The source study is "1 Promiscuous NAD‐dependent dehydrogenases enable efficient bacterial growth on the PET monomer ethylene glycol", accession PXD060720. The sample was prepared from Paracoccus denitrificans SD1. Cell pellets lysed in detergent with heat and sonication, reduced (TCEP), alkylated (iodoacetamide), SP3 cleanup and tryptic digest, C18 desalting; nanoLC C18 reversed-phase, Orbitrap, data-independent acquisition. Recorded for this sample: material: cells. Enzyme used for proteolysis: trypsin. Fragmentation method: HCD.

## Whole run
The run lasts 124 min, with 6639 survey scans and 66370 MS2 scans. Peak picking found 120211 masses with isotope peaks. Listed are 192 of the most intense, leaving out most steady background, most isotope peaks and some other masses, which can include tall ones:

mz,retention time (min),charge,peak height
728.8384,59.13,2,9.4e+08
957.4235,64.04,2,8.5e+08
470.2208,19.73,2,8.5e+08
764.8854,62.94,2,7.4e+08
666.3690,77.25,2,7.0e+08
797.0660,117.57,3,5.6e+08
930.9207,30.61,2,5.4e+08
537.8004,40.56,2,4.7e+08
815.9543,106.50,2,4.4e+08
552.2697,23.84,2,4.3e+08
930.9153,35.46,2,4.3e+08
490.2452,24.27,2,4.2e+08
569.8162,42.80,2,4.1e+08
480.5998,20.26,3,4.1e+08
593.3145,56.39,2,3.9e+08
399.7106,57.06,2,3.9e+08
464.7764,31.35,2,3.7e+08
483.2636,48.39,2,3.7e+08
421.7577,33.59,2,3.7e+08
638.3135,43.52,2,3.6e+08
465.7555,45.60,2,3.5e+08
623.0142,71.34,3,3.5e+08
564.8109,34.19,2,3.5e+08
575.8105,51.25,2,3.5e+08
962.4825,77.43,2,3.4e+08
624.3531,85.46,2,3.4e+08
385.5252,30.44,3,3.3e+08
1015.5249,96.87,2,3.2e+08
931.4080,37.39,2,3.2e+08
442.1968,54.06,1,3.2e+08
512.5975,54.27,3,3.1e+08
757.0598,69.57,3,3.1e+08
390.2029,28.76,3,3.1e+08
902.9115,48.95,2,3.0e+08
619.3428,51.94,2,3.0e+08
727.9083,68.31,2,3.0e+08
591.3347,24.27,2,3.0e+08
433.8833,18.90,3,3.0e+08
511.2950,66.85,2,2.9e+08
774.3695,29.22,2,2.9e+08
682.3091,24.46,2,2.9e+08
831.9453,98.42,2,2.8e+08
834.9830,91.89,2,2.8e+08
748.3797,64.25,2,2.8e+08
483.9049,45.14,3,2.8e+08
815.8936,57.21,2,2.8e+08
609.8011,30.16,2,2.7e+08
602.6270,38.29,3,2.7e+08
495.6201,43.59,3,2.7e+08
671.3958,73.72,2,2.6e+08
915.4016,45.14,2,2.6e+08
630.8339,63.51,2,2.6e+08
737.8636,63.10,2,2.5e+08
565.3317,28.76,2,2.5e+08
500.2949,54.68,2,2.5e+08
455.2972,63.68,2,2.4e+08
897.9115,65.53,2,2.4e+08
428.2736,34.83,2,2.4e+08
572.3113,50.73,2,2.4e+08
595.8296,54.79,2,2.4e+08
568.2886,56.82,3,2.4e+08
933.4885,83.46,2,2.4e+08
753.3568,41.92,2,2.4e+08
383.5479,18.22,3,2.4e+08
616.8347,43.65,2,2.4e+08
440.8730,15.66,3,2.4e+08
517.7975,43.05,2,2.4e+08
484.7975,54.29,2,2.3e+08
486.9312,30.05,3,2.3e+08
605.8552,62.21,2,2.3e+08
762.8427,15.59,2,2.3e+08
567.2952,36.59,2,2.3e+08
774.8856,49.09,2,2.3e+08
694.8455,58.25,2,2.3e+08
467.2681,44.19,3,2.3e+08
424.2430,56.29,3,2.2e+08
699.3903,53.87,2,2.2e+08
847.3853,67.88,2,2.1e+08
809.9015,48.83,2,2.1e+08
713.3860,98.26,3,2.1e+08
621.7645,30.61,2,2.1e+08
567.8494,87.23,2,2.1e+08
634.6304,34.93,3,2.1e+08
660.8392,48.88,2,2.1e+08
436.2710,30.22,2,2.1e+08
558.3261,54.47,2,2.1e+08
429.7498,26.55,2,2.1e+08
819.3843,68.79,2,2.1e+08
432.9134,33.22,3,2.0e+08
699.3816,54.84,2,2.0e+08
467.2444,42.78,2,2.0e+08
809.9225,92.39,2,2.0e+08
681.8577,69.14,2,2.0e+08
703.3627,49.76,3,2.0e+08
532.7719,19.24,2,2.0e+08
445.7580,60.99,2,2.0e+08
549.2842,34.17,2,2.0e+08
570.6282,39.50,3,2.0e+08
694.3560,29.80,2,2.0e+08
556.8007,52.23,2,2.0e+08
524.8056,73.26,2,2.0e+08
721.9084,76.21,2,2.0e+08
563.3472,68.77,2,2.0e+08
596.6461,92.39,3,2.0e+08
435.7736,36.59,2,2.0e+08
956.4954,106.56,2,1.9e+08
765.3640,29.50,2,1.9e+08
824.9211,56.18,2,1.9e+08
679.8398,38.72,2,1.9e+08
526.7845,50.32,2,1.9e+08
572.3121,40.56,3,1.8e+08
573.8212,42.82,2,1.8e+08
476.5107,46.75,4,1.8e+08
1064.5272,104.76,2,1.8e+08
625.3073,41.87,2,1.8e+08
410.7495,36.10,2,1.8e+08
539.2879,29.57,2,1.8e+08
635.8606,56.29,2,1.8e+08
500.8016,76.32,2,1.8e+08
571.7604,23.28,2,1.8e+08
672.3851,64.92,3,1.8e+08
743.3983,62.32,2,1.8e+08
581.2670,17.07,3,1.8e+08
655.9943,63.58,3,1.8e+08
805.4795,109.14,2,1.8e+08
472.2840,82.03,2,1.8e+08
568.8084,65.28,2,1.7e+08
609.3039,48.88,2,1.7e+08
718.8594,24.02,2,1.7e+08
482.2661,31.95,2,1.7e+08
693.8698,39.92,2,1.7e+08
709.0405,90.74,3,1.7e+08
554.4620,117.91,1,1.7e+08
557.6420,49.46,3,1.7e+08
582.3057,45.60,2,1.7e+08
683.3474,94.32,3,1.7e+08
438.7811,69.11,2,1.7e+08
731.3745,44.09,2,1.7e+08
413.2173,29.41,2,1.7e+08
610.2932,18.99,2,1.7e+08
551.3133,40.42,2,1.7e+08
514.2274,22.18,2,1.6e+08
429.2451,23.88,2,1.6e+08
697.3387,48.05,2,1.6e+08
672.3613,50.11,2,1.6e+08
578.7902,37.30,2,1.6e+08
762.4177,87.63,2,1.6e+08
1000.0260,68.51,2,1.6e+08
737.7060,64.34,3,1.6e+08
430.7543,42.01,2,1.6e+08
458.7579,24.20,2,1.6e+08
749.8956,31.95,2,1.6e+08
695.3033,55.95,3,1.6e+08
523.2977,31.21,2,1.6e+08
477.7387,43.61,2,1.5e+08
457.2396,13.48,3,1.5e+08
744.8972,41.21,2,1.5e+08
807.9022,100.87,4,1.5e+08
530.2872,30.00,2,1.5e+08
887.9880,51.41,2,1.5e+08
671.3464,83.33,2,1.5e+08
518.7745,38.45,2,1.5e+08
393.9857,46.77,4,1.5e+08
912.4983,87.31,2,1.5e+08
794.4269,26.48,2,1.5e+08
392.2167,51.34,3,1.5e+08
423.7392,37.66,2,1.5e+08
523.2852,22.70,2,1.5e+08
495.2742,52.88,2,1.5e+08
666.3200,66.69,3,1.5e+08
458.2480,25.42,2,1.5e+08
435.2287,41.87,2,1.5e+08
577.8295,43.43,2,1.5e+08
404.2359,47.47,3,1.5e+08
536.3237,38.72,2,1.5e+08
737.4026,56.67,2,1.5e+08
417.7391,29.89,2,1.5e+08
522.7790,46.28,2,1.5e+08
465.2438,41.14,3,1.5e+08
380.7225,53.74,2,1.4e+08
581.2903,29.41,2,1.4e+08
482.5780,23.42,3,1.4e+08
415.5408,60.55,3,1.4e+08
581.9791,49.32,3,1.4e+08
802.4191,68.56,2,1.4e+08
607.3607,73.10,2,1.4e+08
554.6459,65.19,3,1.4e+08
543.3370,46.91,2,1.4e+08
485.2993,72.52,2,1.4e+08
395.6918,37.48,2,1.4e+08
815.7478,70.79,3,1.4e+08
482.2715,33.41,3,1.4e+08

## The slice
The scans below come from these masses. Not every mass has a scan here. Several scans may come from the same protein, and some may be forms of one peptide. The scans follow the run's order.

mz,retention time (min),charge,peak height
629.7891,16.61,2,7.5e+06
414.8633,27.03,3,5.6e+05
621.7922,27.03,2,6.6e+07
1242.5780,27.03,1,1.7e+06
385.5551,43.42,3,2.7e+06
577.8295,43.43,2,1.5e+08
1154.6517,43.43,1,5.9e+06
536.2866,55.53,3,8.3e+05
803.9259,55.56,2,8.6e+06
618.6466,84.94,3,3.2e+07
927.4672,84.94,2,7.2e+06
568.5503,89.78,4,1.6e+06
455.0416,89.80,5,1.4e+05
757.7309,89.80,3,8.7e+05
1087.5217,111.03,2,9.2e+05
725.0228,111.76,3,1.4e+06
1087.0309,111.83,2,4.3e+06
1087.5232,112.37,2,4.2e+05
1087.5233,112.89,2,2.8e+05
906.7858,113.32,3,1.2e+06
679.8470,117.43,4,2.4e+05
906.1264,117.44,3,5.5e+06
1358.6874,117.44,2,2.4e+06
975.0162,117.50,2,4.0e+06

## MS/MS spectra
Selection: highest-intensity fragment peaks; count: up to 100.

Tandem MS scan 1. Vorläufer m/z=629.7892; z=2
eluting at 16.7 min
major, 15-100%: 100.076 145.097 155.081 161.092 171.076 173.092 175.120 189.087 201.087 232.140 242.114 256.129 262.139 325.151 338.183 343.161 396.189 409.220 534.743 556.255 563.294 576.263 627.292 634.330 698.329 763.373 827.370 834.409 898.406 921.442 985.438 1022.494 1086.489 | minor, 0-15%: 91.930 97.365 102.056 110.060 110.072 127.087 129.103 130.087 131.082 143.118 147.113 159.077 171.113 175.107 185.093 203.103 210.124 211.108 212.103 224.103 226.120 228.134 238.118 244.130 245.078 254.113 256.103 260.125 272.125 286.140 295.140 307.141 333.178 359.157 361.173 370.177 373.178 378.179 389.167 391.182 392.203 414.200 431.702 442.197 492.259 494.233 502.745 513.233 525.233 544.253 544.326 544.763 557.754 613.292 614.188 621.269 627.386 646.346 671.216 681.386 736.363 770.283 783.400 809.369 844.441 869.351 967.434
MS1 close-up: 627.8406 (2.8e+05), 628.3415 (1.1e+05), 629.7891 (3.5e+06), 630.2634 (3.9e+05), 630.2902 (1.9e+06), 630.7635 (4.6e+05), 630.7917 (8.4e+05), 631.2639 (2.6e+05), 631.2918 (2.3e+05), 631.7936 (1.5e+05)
Assigned peaks: {"175.12": "y1 +R", "338.18": "y2 +Y", "409.22": "y3 +A", "556.26": "y4 +M[+15.9949]", "627.29": "y5 +A", "698.33": "y6 +A", "827.37": "y7 +E", "898.41": "y8 +A", "985.44": "y9 +S", "1086.49": "y10 +T", "173.09": "b2 +AT", "361.17": "b4 +TS", "492.26": "y4-CH4SO", "563.29": "y5-CH4SO", "634.33": "y6-CH4SO", "763.37": "y7-CH4SO", "809.37": "y7-H2O", "834.41": "y8-CH4SO", "921.44": "y9-CH4SO", "967.43": "y9-H2O", "1022.49": "y10-CH4SO", "534.74": "y10-H2O++", "155.08": "b2-H2O", "256.13": "b3-H2O", "343.16": "b4-H2O", "414.20": "b5-H2O", "145.10": "a2", "333.18": "a4", "131.08": "int(SA-CO)", "159.08": "int(SA)", "161.09": "int(TS-CO)", "171.08": "int(TS-H2O)", "175.11": "int(TT-CO)", "185.09": "int(TT-H2O)", "189.09": "int(TS)", "201.09": "int(AE)", "203.10": "int(TT)", "242.11": "int(TSA-H2O)", "254.11": "int(AEA-H2O)", "260.13": "int(TSA)", "272.13": "int(AEA)", "359.16": "int(SAEA)", "389.17": "int(TSAE)", "102.06": "immonium E"}
Peptide call: ATTSAEAAM[+15.9949]AYR, confident
Source protein: Malate dehydrogenase (Oxaloacetate-decarboxylating) (NADP(+))., Phosphate acetyltransferase (Pden_2224, A1B472)

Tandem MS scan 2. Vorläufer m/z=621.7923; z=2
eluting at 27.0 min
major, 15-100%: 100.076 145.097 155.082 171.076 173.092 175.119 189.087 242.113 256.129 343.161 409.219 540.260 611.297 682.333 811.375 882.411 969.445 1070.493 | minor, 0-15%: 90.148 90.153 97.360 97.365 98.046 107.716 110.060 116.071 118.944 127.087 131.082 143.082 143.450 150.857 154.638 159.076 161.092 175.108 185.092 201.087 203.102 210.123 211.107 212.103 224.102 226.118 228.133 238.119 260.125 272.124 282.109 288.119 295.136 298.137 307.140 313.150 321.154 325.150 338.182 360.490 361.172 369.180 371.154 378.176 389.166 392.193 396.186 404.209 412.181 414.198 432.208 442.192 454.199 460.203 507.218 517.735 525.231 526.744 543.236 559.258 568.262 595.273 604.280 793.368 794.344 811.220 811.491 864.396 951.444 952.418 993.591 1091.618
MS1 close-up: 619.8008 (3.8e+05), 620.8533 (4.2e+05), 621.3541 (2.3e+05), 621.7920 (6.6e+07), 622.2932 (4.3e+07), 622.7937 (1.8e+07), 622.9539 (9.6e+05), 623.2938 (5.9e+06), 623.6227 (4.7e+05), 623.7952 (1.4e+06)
Relative to scan 1, the neutral mass is about 15.99 Da lighter. Shared peaks include scan 1's b2, b4, y1, y2 and y3. Shifted by that mass: scan 1's y4 to 540.26, y5 to 611.30, y6 to 682.33, y7 to 811.38, y8 to 882.41.
Assigned peaks: {"175.12": "y1 +R", "338.18": "y2 +Y", "409.22": "y3 +A", "540.26": "y4 +M", "611.30": "y5 +A", "682.33": "y6 +A", "811.38": "y7 +E", "882.41": "y8 +A", "969.45": "y9 +S", "1070.49": "y10 +T", "173.09": "b2 +AT", "361.17": "b4 +TS", "432.21": "b5 +A", "321.15": "y2-NH3", "392.19": "y3-NH3", "793.37": "y7-H2O", "794.34": "y7-NH3", "864.40": "y8-H2O", "952.42": "y9-NH3", "526.74": "y10-H2O++", "155.08": "b2-H2O", "256.13": "b3-H2O", "343.16": "b4-H2O", "414.20": "b5-H2O", "543.24": "b6-H2O", "145.10": "a2", "131.08": "int(SA-CO)", "143.08": "int(AA)", "159.08": "int(SA)", "161.09": "int(TS-CO)", "171.08": "int(TS-H2O)", "175.11": "int(TT-CO)", "185.09": "int(TT-H2O)", "189.09": "int(TS)", "201.09": "int(AE)", "203.10": "int(TT)", "242.11": "int(TSA-H2O)", "260.13": "int(TSA)", "272.12": "int(AEA)", "288.12": "int(SAE)", "389.17": "int(TSAE)"}
Peptide call: ATTSAEAAMAYR, confident
Source protein: Malate dehydrogenase (Oxaloacetate-decarboxylating) (NADP(+))., Phosphate acetyltransferase (Pden_2224, A1B472)

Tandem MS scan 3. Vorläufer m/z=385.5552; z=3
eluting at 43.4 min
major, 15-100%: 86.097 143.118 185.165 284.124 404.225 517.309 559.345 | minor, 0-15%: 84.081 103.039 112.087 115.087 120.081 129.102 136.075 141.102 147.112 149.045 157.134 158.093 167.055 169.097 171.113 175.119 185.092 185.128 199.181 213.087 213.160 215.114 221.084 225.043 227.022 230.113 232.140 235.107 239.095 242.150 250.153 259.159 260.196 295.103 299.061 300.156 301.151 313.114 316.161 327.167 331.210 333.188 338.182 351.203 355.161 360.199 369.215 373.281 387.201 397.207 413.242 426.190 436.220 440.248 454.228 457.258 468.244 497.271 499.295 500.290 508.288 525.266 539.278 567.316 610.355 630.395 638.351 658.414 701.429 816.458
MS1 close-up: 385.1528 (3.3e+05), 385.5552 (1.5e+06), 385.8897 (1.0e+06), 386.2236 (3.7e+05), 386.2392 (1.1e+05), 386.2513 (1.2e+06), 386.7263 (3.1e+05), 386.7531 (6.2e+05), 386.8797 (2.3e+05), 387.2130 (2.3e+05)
Assigned peaks: {"175.12": "y1 +R", "232.14": "y2 +G", "333.19": "y3 +T", "404.23": "y4 +A", "517.31": "y5 +I", "259.16": "y5++", "630.40": "y6 +I", "701.43": "y7 +A", "816.46": "y8 +D", "457.26": "y9++ +P", "171.11": "b2 +AV", "242.15": "b3 +A", "454.23": "b5 +PD", "525.27": "b6 +A", "638.35": "b7 +I", "158.09": "y1-NH3", "215.11": "y2-NH3", "316.16": "y3-NH3", "387.20": "y4-NH3", "499.30": "y5-H2O", "250.15": "y5-H2O++", "436.22": "b5-H2O", "143.12": "a2", "497.27": "a6", "610.36": "a7", "141.10": "int(AP-CO)", "157.13": "int(AI-CO)", "169.10": "int(AP)", "185.09": "int(PD-CO)", "185.13": "int(AI)", "213.09": "int(PD)", "230.11": "int(ATG)", "284.12": "int(APD)", "300.16": "int(DAI)", "355.16": "int(APDA)", "397.21": "int(PDAI)", "413.24": "int(DAII)", "86.10": "immonium L/I", "112.09": "immonium R-NH3"}
Peptide call: AVAPDAIIATGR, confident
Source protein: Malate dehydrogenase (Oxaloacetate-decarboxylating) (NADP(+))., Phosphate acetyltransferase (Pden_2224, A1B472)

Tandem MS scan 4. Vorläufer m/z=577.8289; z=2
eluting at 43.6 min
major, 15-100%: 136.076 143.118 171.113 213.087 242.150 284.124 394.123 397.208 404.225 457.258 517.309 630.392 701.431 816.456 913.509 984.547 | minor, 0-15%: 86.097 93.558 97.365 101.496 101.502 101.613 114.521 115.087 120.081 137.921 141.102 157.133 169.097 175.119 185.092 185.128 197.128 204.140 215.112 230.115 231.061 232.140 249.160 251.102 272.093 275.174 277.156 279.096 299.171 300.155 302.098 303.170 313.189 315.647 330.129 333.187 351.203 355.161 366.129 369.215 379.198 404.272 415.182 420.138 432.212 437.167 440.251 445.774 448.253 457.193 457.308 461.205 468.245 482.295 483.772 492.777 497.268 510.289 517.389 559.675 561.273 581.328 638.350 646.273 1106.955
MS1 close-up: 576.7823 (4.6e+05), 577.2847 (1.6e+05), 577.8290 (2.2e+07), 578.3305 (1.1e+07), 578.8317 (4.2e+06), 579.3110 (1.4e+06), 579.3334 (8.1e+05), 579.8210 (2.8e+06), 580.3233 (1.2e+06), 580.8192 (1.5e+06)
The same neutral mass as scan 3, at another charge and at about the same time. Shared peaks include that scan's y2, y3, y4, y5, y6, y7, y8 and y9++.
Assigned peaks: {"175.12": "y1 +R", "232.14": "y2 +G", "333.19": "y3 +T", "404.23": "y4 +A", "517.31": "y5 +I", "630.39": "y6 +I", "701.43": "y7 +A", "816.46": "y8 +D", "913.51": "y9 +P", "457.26": "y9++", "984.55": "y10 +A", "492.78": "y10++", "171.11": "b2 +AV", "242.15": "b3 +A", "638.35": "b7", "215.11": "y2-NH3", "448.25": "y9-H2O++", "483.77": "y10-H2O++", "143.12": "a2", "141.10": "int(AP-CO)", "157.13": "int(AI-CO)", "169.10": "int(AP)", "185.09": "int(PD-CO)", "185.13": "int(AI)", "213.09": "int(PD)", "230.12": "int(ATG)", "284.12": "int(APD)", "300.16": "int(DAI)", "355.16": "int(APDA)", "397.21": "int(PDAI)", "510.29": "int(PDAII)", "581.33": "int(PDAIIA)", "86.10": "immonium L/I"}
Peptide call: AVAPDAIIATGR, confident
Source protein: Malate dehydrogenase (Oxaloacetate-decarboxylating) (NADP(+))., Phosphate acetyltransferase (Pden_2224, A1B472)

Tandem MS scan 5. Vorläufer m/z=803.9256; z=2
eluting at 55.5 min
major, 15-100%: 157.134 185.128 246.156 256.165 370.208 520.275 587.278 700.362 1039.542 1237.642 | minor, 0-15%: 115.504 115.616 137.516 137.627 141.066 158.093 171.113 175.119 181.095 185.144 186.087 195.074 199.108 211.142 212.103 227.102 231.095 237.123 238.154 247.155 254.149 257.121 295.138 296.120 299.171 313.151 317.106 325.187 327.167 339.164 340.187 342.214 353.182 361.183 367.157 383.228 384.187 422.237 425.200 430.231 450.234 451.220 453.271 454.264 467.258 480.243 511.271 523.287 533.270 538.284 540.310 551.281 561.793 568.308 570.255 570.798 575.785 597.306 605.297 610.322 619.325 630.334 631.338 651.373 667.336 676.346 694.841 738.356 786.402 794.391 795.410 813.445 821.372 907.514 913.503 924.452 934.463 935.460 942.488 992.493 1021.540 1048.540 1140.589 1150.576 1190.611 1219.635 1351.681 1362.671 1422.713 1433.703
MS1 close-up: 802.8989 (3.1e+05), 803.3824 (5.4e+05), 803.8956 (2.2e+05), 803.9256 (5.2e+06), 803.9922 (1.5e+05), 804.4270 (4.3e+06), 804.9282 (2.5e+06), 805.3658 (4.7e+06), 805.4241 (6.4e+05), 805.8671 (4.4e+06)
Assigned peaks: {"175.12": "y1 +R", "246.16": "y2 +A", "361.18": "y3 +D", "587.28": "y5 +PE", "700.36": "y6 +L", "813.45": "y7 +I", "942.49": "y8 +E", "1039.54": "y9 +P", "520.28": "y9++", "1140.59": "y10 +T", "570.80": "y10++", "1237.64": "y11 +P", "619.33": "y11++", "1351.68": "y12 +N", "676.35": "y12++", "1422.71": "y13 +A", "185.13": "b2 +AL", "256.17": "b3 +A", "370.21": "b4 +N", "467.26": "b5 +P", "568.31": "b6 +T", "158.09": "y1-NH3", "570.26": "y5-NH3", "1021.54": "y9-H2O", "511.27": "y9-H2O++", "561.79": "y10-H2O++", "1219.64": "y11-H2O", "610.32": "y11-H2O++", "667.34": "y12-H2O++", "238.15": "b3-H2O", "353.18": "b4-NH3", "450.23": "b5-NH3", "551.28": "b6-NH3", "157.13": "a2", "342.21": "a4", "540.31": "a6", "795.41": "precursor-NH3++", "171.11": "int(PT-CO)", "181.10": "int(PT-H2O)", "186.09": "int(AN)", "199.11": "int(PT)", "211.14": "int(LP)", "212.10": "int(NP)", "227.10": "int(PE)", "295.14": "int(NPT-H2O)", "299.17": "int(LAN)", "313.15": "int(NPT)", "340.19": "int(PEI)", "384.19": "int(ANPT)", "425.20": "int(PTPE)", "453.27": "int(PEIL)", "538.28": "int(PTPEI)", "651.37": "int(PTPEIL)"}
Peptide call: ALANPTPEILPEDAR, confident
Source protein: Malate dehydrogenase (Oxaloacetate-decarboxylating) (NADP(+))., Phosphate acetyltransferase (Pden_2224, A1B472)

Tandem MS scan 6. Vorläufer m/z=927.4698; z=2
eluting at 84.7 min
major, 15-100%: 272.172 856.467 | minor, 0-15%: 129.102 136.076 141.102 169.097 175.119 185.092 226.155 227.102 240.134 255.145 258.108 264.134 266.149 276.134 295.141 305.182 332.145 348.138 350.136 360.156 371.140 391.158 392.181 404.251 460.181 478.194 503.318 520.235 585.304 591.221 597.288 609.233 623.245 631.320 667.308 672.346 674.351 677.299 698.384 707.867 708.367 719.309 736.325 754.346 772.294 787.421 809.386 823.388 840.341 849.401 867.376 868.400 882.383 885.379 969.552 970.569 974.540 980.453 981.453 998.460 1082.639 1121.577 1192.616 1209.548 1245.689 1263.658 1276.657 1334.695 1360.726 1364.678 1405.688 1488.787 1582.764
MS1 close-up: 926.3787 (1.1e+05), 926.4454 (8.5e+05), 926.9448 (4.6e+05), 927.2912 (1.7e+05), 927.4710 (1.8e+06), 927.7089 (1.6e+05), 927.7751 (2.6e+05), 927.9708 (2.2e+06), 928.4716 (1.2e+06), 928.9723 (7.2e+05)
Assigned peaks: {"175.12": "y1 +R", "272.17": "y2 +P", "631.32": "y5 +PFD", "856.47": "y7 +PK", "969.55": "y8 +I", "1082.64": "y9 +L", "1245.69": "y10 +Y", "1360.73": "y11 +D", "1488.79": "y13 +GA", "609.23": "b6", "772.29": "b7 +Y", "885.38": "b8 +L", "998.46": "b9 +I", "1582.76": "b14", "255.15": "y2-NH3", "672.35": "y11-NH3++", "707.87": "y12-NH3++", "348.14": "b3-H2O", "591.22": "b6-H2O", "867.38": "b8-H2O", "980.45": "b9-H2O", "226.16": "int(PK)", "276.13": "int(FGA)", "350.14": "int(ADY)", "360.16": "int(PFD)", "392.18": "int(DYL)", "585.30": "int(PKPFD)", "136.08": "immonium Y", "708.37": "y12-NH3++ isotope", "981.45": "b9-H2O isotope"}
Peptide call: MSFGADYLIPKPFDPR, confident
Source protein: Malate dehydrogenase (Oxaloacetate-decarboxylating) (NADP(+))., Phosphate acetyltransferase (Pden_2224, A1B472)

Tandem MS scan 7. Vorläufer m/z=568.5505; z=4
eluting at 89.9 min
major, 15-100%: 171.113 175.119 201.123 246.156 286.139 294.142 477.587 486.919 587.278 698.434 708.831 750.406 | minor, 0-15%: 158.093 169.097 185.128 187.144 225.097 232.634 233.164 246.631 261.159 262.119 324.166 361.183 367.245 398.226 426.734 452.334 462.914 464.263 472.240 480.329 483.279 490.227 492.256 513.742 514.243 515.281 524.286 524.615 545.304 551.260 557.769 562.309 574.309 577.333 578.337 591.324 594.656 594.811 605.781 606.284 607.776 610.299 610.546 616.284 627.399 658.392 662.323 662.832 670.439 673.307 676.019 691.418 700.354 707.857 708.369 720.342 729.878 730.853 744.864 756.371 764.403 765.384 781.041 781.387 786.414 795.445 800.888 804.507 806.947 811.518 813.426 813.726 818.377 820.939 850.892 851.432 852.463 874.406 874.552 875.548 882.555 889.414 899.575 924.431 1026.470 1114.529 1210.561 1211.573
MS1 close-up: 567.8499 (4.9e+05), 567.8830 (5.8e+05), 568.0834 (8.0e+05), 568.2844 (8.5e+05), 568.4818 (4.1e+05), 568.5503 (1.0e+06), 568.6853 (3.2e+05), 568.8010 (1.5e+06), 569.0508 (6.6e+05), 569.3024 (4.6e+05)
Compared with scan 5, the neutral mass is about 664.34 Da heavier. Shared peaks include that scan's y1, y2, y3 and y5.
Assigned peaks: {"175.12": "y1 +R", "246.16": "y2 +A", "361.18": "y3 +D", "490.23": "y4 +E", "587.28": "y5 +P", "294.14": "y5++", "367.25": "b3 +RPI", "480.33": "b4 +I", "627.40": "b5 +F", "698.43": "b6 +A", "811.52": "b7 +L", "882.56": "b8 +A", "729.88": "b13++", "786.41": "b14++ +I", "158.09": "y1-NH3", "452.33": "a4", "670.44": "a6"}
Peptide call: RPIIFALANPTPEILPEDAR with a calcium ion in place of two protons (+37.947 Da); the site is not settled, probable
Source protein: Malate dehydrogenase (Oxaloacetate-decarboxylating) (NADP(+))., Phosphate acetyltransferase (Pden_2224, A1B472)

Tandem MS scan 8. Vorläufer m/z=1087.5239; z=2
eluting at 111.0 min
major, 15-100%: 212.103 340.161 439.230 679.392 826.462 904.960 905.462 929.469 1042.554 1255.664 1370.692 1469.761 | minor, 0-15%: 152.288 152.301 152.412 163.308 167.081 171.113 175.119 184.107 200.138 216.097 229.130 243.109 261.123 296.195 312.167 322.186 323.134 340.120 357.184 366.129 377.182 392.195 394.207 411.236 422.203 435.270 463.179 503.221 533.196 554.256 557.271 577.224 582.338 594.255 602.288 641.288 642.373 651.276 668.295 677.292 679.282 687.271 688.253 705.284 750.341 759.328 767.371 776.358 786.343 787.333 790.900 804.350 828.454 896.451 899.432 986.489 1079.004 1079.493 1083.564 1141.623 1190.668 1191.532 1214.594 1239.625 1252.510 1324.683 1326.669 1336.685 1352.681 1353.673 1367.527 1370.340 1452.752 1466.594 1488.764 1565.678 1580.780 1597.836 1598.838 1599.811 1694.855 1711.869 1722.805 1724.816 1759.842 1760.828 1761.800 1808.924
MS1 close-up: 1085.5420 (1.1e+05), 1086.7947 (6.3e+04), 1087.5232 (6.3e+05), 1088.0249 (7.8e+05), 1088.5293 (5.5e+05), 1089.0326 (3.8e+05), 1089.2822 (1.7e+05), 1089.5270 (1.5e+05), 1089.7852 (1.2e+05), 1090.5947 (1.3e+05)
Assigned peaks: {"175.12": "y1 +R", "322.19": "y2 +F", "435.27": "y3 +I", "582.34": "y4 +F", "679.39": "y5 +P", "826.46": "y6 +F", "929.47": "y7 +C", "1042.55": "y8 +L", "1141.62": "y9 +V", "1255.66": "y10 +N", "1370.69": "y11 +N[+0.9840]", "1469.76": "y12 +V", "1711.87": "y14 +NQ", "1808.92": "y15 +P", "904.96": "y15++", "986.49": "y16++ +Y", "366.13": "b3 +SDY", "463.18": "b4 +P", "577.22": "b5 +N", "705.28": "b6 +Q", "804.35": "b7 +V", "1353.67": "y11-NH3", "1580.78": "y13-NH3", "790.90": "y13-NH3++", "896.45": "y15-NH3++", "687.27": "b6-H2O", "688.25": "b6-NH3", "786.34": "b7-H2O", "677.29": "a6", "776.36": "a7", "1079.00": "precursor-NH3++", "184.11": "int(PN-CO)", "212.10": "int(PN)", "243.11": "int(NQ)", "261.12": "int(YP)", "340.16": "int(PNQ)", "392.20": "int(FPF)", "439.23": "int(PNQV)", "503.22": "int(YPNQ)", "554.26": "int(PNQVN[+0.9840])", "668.30": "int(PNQVN[+0.9840]N)", "905.46": "y15++ isotope"}
Peptide call: SDYPNQVN[+0.9840]NVLCFPFIFR, likely / SDYPNQVNN[+0.9840]VLCFPFIFR, unlikely
The doubt is over which residue is modified.
Source protein: Malate dehydrogenase (Oxaloacetate-decarboxylating) (NADP(+))., Phosphate acetyltransferase (Pden_2224, A1B472)

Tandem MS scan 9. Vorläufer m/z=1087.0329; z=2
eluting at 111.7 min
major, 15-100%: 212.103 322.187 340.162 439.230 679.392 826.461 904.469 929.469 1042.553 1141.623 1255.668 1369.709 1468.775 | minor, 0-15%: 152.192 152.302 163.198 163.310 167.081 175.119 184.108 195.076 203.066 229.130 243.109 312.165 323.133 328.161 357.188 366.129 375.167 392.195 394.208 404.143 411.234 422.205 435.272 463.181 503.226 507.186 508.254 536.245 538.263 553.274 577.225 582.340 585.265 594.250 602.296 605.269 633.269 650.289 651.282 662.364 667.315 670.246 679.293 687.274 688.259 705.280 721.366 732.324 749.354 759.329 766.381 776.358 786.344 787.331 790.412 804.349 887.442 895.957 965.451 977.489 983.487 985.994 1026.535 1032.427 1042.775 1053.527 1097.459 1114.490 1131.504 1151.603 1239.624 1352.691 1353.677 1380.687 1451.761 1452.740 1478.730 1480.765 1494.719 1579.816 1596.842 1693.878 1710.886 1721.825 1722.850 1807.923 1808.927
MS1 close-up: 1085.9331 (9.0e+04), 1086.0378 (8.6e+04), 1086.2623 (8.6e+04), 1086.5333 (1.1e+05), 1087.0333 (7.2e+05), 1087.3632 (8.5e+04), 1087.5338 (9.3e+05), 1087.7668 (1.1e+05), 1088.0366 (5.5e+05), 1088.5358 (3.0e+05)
Assigned peaks: {"175.12": "y1 +R", "322.19": "y2 +F", "435.27": "y3 +I", "582.34": "y4 +F", "679.39": "y5 +P", "826.46": "y6 +F", "929.47": "y7 +C", "1042.55": "y8 +L", "1141.62": "y9 +V", "1255.67": "y10 +N", "1369.71": "y11 +N", "1468.78": "y12 +V", "1596.84": "y13 +Q", "1710.89": "y14 +N", "1807.92": "y15 +P", "904.47": "y15++", "985.99": "y16++ +Y", "203.07": "b2 +SD", "366.13": "b3 +Y", "463.18": "b4 +P", "577.23": "b5 +N", "705.28": "b6 +Q", "804.35": "b7 +V", "1131.50": "b10 +NNV", "662.36": "y5-NH3", "1352.69": "y11-NH3", "1451.76": "y12-NH3", "1579.82": "y13-NH3", "790.41": "y13-NH3++", "895.96": "y15-NH3++", "977.49": "y16-NH3++", "687.27": "b6-H2O", "688.26": "b6-NH3", "786.34": "b7-H2O", "787.33": "b7-NH3", "776.36": "a7", "184.11": "int(PN-CO)", "212.10": "int(PN)", "243.11": "int(NQ)", "328.16": "int(VNN)", "340.16": "int(PNQ)", "375.17": "int(YPN)", "392.20": "int(FPF)", "439.23": "int(PNQV)", "503.23": "int(YPNQ)", "553.27": "int(PNQVN)", "667.32": "int(PNQVNN)", "1808.93": "y15 isotope"}
Peptide call: SDYPNQVNNVLCFPFIFR, probable
Source protein: Malate dehydrogenase (Oxaloacetate-decarboxylating) (NADP(+))., Phosphate acetyltransferase (Pden_2224, A1B472)

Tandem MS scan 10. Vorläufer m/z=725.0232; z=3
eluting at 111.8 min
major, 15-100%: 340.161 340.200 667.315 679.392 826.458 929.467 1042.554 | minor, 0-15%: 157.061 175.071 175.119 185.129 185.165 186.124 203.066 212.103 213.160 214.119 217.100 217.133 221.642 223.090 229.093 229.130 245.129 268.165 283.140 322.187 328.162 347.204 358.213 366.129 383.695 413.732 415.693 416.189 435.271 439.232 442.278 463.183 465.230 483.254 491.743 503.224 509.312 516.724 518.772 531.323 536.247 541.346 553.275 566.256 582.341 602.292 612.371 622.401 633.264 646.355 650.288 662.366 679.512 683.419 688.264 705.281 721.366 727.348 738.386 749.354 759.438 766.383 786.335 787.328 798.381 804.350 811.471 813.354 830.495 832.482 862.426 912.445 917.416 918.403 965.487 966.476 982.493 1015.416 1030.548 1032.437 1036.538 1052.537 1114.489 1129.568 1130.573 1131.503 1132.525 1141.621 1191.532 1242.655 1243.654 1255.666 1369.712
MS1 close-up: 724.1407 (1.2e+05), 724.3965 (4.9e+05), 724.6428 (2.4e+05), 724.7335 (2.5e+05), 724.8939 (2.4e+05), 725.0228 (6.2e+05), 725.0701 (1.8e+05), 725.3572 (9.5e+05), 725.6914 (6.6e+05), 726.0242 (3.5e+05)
The same neutral mass as scan 9, in a different charge state and at about the same time. The peaks in common include that scan's y4, y5, y6, y7, y8, y9, y10 and y11.
Assigned peaks: {"175.12": "y1 +R", "322.19": "y2 +F", "435.27": "y3 +I", "582.34": "y4 +F", "679.39": "y5 +P", "340.20": "y5++", "826.46": "y6 +F", "413.73": "y6++", "929.47": "y7 +C", "1042.55": "y8 +L", "1141.62": "y9 +V", "1255.67": "y10 +N", "1369.71": "y11 +N", "203.07": "b2 +SD", "366.13": "b3 +Y", "463.18": "b4 +P", "705.28": "b6 +NQ", "804.35": "b7 +V", "918.40": "b8 +N", "1032.44": "b9 +N", "1131.50": "b10 +V", "662.37": "y5-NH3", "912.45": "y7-NH3", "688.26": "b6-NH3", "786.34": "b7-H2O", "787.33": "b7-NH3", "1015.42": "b9-NH3", "1114.49": "b10-NH3", "175.07": "a2", "185.17": "int(VL-CO)", "186.12": "int(VN-CO)", "212.10": "int(PN)", "213.16": "int(VL)", "214.12": "int(VN)", "217.10": "int(LC)", "217.13": "int(FP-CO)", "229.09": "int(NN)", "245.13": "int(FP)", "328.16": "int(VNN)", "340.16": "int(PNQ)", "358.21": "int(PFI)", "439.23": "int(PNQV)", "503.22": "int(YPNQ)", "553.28": "int(PNQVN)", "667.32": "int(PNQVNN)"}
Peptide call: SDYPNQVNNVLCFPFIFR, probable
Source protein: Malate dehydrogenase (Oxaloacetate-decarboxylating) (NADP(+))., Phosphate acetyltransferase (Pden_2224, A1B472)

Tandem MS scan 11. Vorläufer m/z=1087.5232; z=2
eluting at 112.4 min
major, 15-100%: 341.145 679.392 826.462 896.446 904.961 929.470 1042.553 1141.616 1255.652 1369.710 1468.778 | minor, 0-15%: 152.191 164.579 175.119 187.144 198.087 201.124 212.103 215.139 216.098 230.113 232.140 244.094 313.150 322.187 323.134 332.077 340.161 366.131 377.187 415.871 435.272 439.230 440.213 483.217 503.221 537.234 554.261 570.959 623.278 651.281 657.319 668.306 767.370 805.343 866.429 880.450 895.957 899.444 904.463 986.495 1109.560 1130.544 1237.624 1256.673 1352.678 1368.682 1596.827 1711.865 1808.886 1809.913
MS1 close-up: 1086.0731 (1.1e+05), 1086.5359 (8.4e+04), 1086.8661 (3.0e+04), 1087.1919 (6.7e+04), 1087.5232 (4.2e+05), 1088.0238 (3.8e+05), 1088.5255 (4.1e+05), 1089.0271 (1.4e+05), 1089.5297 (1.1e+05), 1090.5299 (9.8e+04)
Against scan 9, the neutral mass is about 0.98 Da heavier. Shared peaks include scan 9's y5, y6, y7, y8, y9, y11, y12 and y13. Shifted by that mass, divided by the ion's charge: that scan's b7 to 805.34, y14 to 1711.87, y15++ to 904.96, y16++ to 986.50.
Assigned peaks: {"175.12": "y1 +R", "322.19": "y2 +F", "435.27": "y3 +I", "679.39": "y5 +PF", "826.46": "y6 +F", "929.47": "y7 +C", "1042.55": "y8 +L", "1141.62": "y9 +V", "1369.71": "y11 +NN", "1468.78": "y12 +V", "1596.83": "y13 +Q", "1711.87": "y14 +N[+0.9840]", "904.96": "y15++ +P", "986.50": "y16++ +Y", "366.13": "b3 +SDY", "805.34": "b7", "1352.68": "y11-NH3", "896.45": "y15-NH3++", "216.10": "int(N[+0.9840]Q-CO)", "244.09": "int(N[+0.9840]Q)", "341.15": "int(PN[+0.9840]Q)", "440.21": "int(PN[+0.9840]QV)", "554.26": "int(PN[+0.9840]QVN)"}
Peptide call: SDYPN[+0.9840]QVNNVLCFPFIFR, probable
Source protein: Malate dehydrogenase (Oxaloacetate-decarboxylating) (NADP(+))., Phosphate acetyltransferase (Pden_2224, A1B472)

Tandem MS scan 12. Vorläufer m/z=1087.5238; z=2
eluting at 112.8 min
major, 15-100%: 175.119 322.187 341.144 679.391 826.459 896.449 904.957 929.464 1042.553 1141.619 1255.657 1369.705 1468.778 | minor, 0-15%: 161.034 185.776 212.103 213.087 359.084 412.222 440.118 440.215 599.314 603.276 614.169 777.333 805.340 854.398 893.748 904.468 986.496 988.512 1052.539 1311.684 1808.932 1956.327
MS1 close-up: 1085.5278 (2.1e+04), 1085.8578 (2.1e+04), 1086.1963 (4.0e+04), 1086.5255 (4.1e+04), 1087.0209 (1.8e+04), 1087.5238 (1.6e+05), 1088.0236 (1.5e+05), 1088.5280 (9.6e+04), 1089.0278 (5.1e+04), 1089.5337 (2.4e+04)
The same precursor as scan 11 and at about the same time. Recurring here: scan 11's y6, y7, y8, y9, y11, y12, y15++ and y16++.
Assigned peaks: {"175.12": "y1 +R", "322.19": "y2 +F", "679.39": "y5 +PFI", "826.46": "y6 +F", "929.46": "y7 +C", "1042.55": "y8 +L", "1141.62": "y9 +V", "1255.66": "y10 +N", "1369.71": "y11 +N", "1468.78": "y12 +V", "1808.93": "y15 +PN[+0.9840]Q", "904.96": "y15++", "986.50": "y16++ +Y", "805.34": "b7", "896.45": "y15-NH3++", "213.09": "int(PN[+0.9840])", "341.14": "int(PN[+0.9840]Q)", "440.22": "int(PN[+0.9840]QV)"}
Peptide call: SDYPN[+0.9840]QVNNVLCFPFIFR, probable
Source protein: Malate dehydrogenase (Oxaloacetate-decarboxylating) (NADP(+))., Phosphate acetyltransferase (Pden_2224, A1B472)

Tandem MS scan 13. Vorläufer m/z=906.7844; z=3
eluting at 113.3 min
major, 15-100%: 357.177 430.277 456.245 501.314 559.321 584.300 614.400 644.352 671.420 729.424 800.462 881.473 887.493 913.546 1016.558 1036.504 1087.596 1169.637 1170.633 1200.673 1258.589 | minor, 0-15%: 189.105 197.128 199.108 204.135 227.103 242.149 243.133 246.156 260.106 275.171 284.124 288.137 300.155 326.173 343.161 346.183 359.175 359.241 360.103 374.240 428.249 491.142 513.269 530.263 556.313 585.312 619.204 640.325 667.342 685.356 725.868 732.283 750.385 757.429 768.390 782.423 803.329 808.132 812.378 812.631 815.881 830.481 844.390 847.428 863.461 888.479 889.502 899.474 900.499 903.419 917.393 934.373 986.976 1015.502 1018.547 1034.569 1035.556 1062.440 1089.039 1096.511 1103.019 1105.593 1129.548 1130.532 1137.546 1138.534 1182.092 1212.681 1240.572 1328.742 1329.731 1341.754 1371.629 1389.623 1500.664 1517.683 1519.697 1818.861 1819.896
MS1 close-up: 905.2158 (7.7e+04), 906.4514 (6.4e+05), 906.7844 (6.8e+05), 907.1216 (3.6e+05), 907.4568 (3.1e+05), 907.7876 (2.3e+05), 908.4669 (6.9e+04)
Assigned peaks: {"246.16": "y2 +AR", "359.24": "y3 +L", "430.28": "y4 +A", "501.31": "y5 +A", "614.40": "y6 +I", "671.42": "y7 +G", "800.46": "y8 +E", "913.55": "y9 +I", "1016.56": "y10 +C", "1087.60": "y11 +A", "1200.67": "y12 +L", "1328.74": "y13 +Q", "1818.86": "y17", "242.15": "b3 +GAL", "357.18": "b4 +D", "456.25": "b5 +V", "513.27": "b6 +G", "584.30": "b7 +A", "685.36": "b8 +T", "899.47": "b10 +TI", "1129.55": "b12 +N[+0.9840]D", "1258.59": "b13 +E", "1389.62": "b14 +M", "1517.68": "b15 +Q", "667.34": "b8-H2O", "768.39": "b9-H2O", "881.47": "b10-H2O", "1240.57": "b13-H2O", "1371.63": "b14-H2O", "1500.66": "b15-NH3", "428.25": "a5", "556.31": "a7", "243.13": "int(IE)", "260.11": "int(MQ)", "288.14": "int(LAC)", "300.16": "int(ALD)", "343.16": "int(DVGA)", "360.10": "int(N[+0.9840]DE)", "491.14": "int(N[+0.9840]DEM)"}
Peptide call: GALDVGATTIN[+0.9840]DEMQLACIEGIAALAR with an M+1 precursor, probable
Source protein: Malate dehydrogenase (Oxaloacetate-decarboxylating) (NADP(+))., Phosphate acetyltransferase (Pden_2224, A1B472)

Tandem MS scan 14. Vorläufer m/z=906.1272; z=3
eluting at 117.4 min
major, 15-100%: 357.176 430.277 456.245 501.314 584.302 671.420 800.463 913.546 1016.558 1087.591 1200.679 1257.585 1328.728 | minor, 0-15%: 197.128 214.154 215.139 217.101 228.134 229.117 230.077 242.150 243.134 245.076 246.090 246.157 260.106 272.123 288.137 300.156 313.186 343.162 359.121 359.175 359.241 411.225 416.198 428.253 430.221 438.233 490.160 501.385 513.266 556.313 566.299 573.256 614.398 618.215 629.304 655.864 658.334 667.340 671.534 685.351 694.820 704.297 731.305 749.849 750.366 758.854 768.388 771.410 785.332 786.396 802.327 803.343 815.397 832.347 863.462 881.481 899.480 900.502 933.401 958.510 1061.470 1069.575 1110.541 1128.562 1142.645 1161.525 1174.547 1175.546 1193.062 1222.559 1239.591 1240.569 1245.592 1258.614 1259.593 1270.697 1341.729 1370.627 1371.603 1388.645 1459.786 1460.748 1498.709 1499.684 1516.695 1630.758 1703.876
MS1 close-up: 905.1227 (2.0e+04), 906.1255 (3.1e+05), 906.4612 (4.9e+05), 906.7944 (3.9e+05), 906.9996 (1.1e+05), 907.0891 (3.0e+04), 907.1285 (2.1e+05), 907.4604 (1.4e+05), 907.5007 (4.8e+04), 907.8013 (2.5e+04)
Assigned peaks: {"246.16": "y2 +AR", "359.24": "y3 +L", "430.28": "y4 +A", "501.31": "y5 +A", "614.40": "y6 +I", "671.42": "y7 +G", "800.46": "y8 +E", "913.55": "y9 +I", "1016.56": "y10 +C", "1087.59": "y11 +A", "1200.68": "y12 +L", "1328.73": "y13 +Q", "1459.79": "y14 +M", "242.15": "b3 +GAL", "357.18": "b4 +D", "456.25": "b5 +V", "513.27": "b6 +G", "584.30": "b7 +A", "685.35": "b8 +T", "786.40": "b9 +T", "899.48": "b10 +I", "1128.56": "b12 +ND", "1257.59": "b13 +E", "1388.65": "b14 +M", "1516.70": "b15 +Q", "1069.58": "y11-H2O", "655.86": "y13-H2O++", "438.23": "b5-H2O", "566.30": "b7-H2O", "667.34": "b8-H2O", "768.39": "b9-H2O", "881.48": "b10-H2O", "1110.54": "b12-H2O", "1239.59": "b13-H2O", "1240.57": "b13-NH3", "1370.63": "b14-H2O", "1371.60": "b14-NH3", "214.15": "a3", "428.25": "a5", "197.13": "int(TI-H2O)", "215.14": "int(TI)", "217.10": "int(CI)", "228.13": "int(IN)", "229.12": "int(LD)", "230.08": "int(ND)", "243.13": "int(IE)", "245.08": "int(DE)", "260.11": "int(MQ)", "272.12": "int(DVG)", "288.14": "int(LAC)", "300.16": "int(ALD)", "313.19": "int(QLA)", "343.16": "int(IND)", "359.12": "int(NDE)", "416.20": "int(QLAC)", "490.16": "int(NDEM)"}
Peptide call: GALDVGATTINDEMQLACIEGIAALAR, probable
Source protein: Malate dehydrogenase (Oxaloacetate-decarboxylating) (NADP(+))., Phosphate acetyltransferase (Pden_2224, A1B472)

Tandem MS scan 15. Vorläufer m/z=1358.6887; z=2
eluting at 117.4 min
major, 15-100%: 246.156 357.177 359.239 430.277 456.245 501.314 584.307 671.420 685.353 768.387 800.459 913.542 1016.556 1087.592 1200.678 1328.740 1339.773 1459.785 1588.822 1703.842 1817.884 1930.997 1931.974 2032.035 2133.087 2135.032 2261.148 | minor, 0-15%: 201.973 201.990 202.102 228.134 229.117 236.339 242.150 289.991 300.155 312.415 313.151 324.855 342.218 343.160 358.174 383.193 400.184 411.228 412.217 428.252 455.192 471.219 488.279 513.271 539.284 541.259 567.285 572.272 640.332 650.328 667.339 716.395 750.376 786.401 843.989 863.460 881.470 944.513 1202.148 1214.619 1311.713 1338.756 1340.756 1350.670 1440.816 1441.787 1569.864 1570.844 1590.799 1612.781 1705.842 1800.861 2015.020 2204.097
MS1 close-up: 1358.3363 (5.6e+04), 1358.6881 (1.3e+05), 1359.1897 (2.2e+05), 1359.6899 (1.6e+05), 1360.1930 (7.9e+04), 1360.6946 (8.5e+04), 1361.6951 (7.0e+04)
Same neutral mass as scan 14, in a different charge state and at about the same time. Shared peaks include scan 14's y7, y8, y9, y10, y11, y12, y13 and y14.
Assigned peaks: {"246.16": "y2 +AR", "359.24": "y3 +L", "430.28": "y4 +A", "501.31": "y5 +A", "671.42": "y7 +GI", "800.46": "y8 +E", "913.54": "y9 +I", "1016.56": "y10 +C", "1087.59": "y11 +A", "1200.68": "y12 +L", "1328.74": "y13 +Q", "1459.79": "y14 +M", "1588.82": "y15 +E", "1703.84": "y16 +D", "1817.88": "y17 +N", "1931.00": "y18 +I", "2032.04": "y19 +T", "2133.09": "y20 +T", "2204.10": "y21 +A", "2261.15": "y22 +G", "242.15": "b3 +GAL", "357.18": "b4 +D", "456.25": "b5 +V", "513.27": "b6 +G", "584.31": "b7 +A", "685.35": "b8 +T", "786.40": "b9 +T", "342.22": "y3-NH3", "1311.71": "y13-NH3", "1441.79": "y14-H2O", "1800.86": "y17-NH3", "2015.02": "y19-NH3", "667.34": "b8-H2O", "768.39": "b9-H2O", "881.47": "b10-H2O", "428.25": "a5", "228.13": "int(IN)", "229.12": "int(LD)", "300.16": "int(ALD)", "343.16": "int(IND)"}
Peptide call: GALDVGATTINDEMQLACIEGIAALAR, probable
Source protein: Malate dehydrogenase (Oxaloacetate-decarboxylating) (NADP(+))., Phosphate acetyltransferase (Pden_2224, A1B472)

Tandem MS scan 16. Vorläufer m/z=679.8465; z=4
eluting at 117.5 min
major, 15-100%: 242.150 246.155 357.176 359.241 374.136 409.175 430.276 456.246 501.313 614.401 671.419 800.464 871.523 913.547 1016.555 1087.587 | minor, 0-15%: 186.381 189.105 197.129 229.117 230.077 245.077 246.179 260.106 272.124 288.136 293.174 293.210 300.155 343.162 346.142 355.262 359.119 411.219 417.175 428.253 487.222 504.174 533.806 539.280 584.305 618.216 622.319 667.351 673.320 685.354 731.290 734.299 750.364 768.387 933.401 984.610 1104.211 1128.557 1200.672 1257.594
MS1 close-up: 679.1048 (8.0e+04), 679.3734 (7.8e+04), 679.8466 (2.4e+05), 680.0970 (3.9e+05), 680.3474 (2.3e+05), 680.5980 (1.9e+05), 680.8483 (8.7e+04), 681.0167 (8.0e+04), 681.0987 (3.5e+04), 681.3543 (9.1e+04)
The same neutral mass as scan 14, in a different charge state and at about the same time. Recurring here: that scan's y5, y6, y7, y8, y9, y10, y11 and y12.
Assigned peaks: {"246.16": "y2 +AR", "359.24": "y3 +L", "430.28": "y4 +A", "501.31": "y5 +A", "614.40": "y6 +I", "671.42": "y7 +G", "800.46": "y8 +E", "913.55": "y9 +I", "1016.56": "y10 +C", "1087.59": "y11 +A", "1200.67": "y12 +L", "242.15": "b3 +GAL", "357.18": "b4 +D", "456.25": "b5 +V", "584.31": "b7 +GA", "685.35": "b8 +T", "1128.56": "b12", "1257.59": "b13 +E", "667.35": "b8-H2O", "768.39": "b9-H2O", "428.25": "a5", "229.12": "int(LD)", "230.08": "int(ND)", "245.08": "int(DE)", "260.11": "int(MQ)", "272.12": "int(DVG)", "288.14": "int(LAC)", "300.16": "int(ALD)", "343.16": "int(IND)", "346.14": "int(CIE)", "359.12": "int(NDE)", "504.17": "int(DEMQ)"}
Peptide call: GALDVGATTINDEMQLACIEGIAALAR, probable
Source protein: Malate dehydrogenase (Oxaloacetate-decarboxylating) (NADP(+))., Phosphate acetyltransferase (Pden_2224, A1B472)

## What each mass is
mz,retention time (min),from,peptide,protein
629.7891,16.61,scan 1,ATTSAEAAM[+15.9949]AYR,"Malate dehydrogenase (Oxaloacetate-decarboxylating) (NADP(+))., Phosphate acetyltransferase (A1B472)"
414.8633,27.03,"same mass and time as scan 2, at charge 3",ATTSAEAAMAYR,"Malate dehydrogenase (Oxaloacetate-decarboxylating) (NADP(+))., Phosphate acetyltransferase (A1B472)"
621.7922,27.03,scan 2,ATTSAEAAMAYR,"Malate dehydrogenase (Oxaloacetate-decarboxylating) (NADP(+))., Phosphate acetyltransferase (A1B472)"
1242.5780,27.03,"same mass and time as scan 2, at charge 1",ATTSAEAAMAYR,"Malate dehydrogenase (Oxaloacetate-decarboxylating) (NADP(+))., Phosphate acetyltransferase (A1B472)"
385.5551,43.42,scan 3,AVAPDAIIATGR,"Malate dehydrogenase (Oxaloacetate-decarboxylating) (NADP(+))., Phosphate acetyltransferase (A1B472)"
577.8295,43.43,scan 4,AVAPDAIIATGR,"Malate dehydrogenase (Oxaloacetate-decarboxylating) (NADP(+))., Phosphate acetyltransferase (A1B472)"
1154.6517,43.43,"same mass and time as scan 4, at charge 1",AVAPDAIIATGR,"Malate dehydrogenase (Oxaloacetate-decarboxylating) (NADP(+))., Phosphate acetyltransferase (A1B472)"
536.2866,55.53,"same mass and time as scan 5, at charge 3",ALANPTPEILPEDAR,"Malate dehydrogenase (Oxaloacetate-decarboxylating) (NADP(+))., Phosphate acetyltransferase (A1B472)"
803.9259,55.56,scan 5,ALANPTPEILPEDAR,"Malate dehydrogenase (Oxaloacetate-decarboxylating) (NADP(+))., Phosphate acetyltransferase (A1B472)"
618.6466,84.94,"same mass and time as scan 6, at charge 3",MSFGADYLIPKPFDPR,"Malate dehydrogenase (Oxaloacetate-decarboxylating) (NADP(+))., Phosphate acetyltransferase (A1B472)"
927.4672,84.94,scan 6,MSFGADYLIPKPFDPR,"Malate dehydrogenase (Oxaloacetate-decarboxylating) (NADP(+))., Phosphate acetyltransferase (A1B472)"
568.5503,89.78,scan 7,"RPIIFALANPTPEILPEDAR plus a calcium ion in place of two protons (+37.947 Da), site not determined","Malate dehydrogenase (Oxaloacetate-decarboxylating) (NADP(+))., Phosphate acetyltransferase (A1B472)"
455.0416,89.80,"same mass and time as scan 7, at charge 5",RPIIFALANPTPEILPEDAR with a calcium ion in place of two protons (+37.947 Da); the site is not settled,"Malate dehydrogenase (Oxaloacetate-decarboxylating) (NADP(+))., Phosphate acetyltransferase (A1B472)"
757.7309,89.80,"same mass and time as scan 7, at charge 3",RPIIFALANPTPEILPEDAR with a calcium ion in place of two protons (+37.947 Da); the site is not settled,"Malate dehydrogenase (Oxaloacetate-decarboxylating) (NADP(+))., Phosphate acetyltransferase (A1B472)"
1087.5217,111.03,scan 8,SDYPNQVN[+0.9840]NVLCFPFIFR (site uncertain),"Malate dehydrogenase (Oxaloacetate-decarboxylating) (NADP(+))., Phosphate acetyltransferase (A1B472)"
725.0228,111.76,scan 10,SDYPNQVNNVLCFPFIFR,"Malate dehydrogenase (Oxaloacetate-decarboxylating) (NADP(+))., Phosphate acetyltransferase (A1B472)"
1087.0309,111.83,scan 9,SDYPNQVNNVLCFPFIFR,"Malate dehydrogenase (Oxaloacetate-decarboxylating) (NADP(+))., Phosphate acetyltransferase (A1B472)"
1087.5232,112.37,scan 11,SDYPN[+0.9840]QVNNVLCFPFIFR,"Malate dehydrogenase (Oxaloacetate-decarboxylating) (NADP(+))., Phosphate acetyltransferase (A1B472)"
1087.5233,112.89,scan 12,SDYPN[+0.9840]QVNNVLCFPFIFR,"Malate dehydrogenase (Oxaloacetate-decarboxylating) (NADP(+))., Phosphate acetyltransferase (A1B472)"
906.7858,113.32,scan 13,GALDVGATTIN[+0.9840]DEMQLACIEGIAALAR with an M+1 precursor,"Malate dehydrogenase (Oxaloacetate-decarboxylating) (NADP(+))., Phosphate acetyltransferase (A1B472)"
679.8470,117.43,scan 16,GALDVGATTINDEMQLACIEGIAALAR,"Malate dehydrogenase (Oxaloacetate-decarboxylating) (NADP(+))., Phosphate acetyltransferase (A1B472)"
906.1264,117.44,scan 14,GALDVGATTINDEMQLACIEGIAALAR,"Malate dehydrogenase (Oxaloacetate-decarboxylating) (NADP(+))., Phosphate acetyltransferase (A1B472)"
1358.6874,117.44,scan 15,GALDVGATTINDEMQLACIEGIAALAR,"Malate dehydrogenase (Oxaloacetate-decarboxylating) (NADP(+))., Phosphate acetyltransferase (A1B472)"
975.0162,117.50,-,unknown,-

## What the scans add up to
- Scans 1, 2, 3, 4, 5, 6, 7, 8, 9, 10, 11, 12, 13, 14, 15 and 16: 7 peptides of Malate dehydrogenase (Oxaloacetate-decarboxylating) (NADP(+))., Phosphate acetyltransferase (Pden_2224, A1B472). These scans cover residues 283-371 and 375-390 of its 759 residues.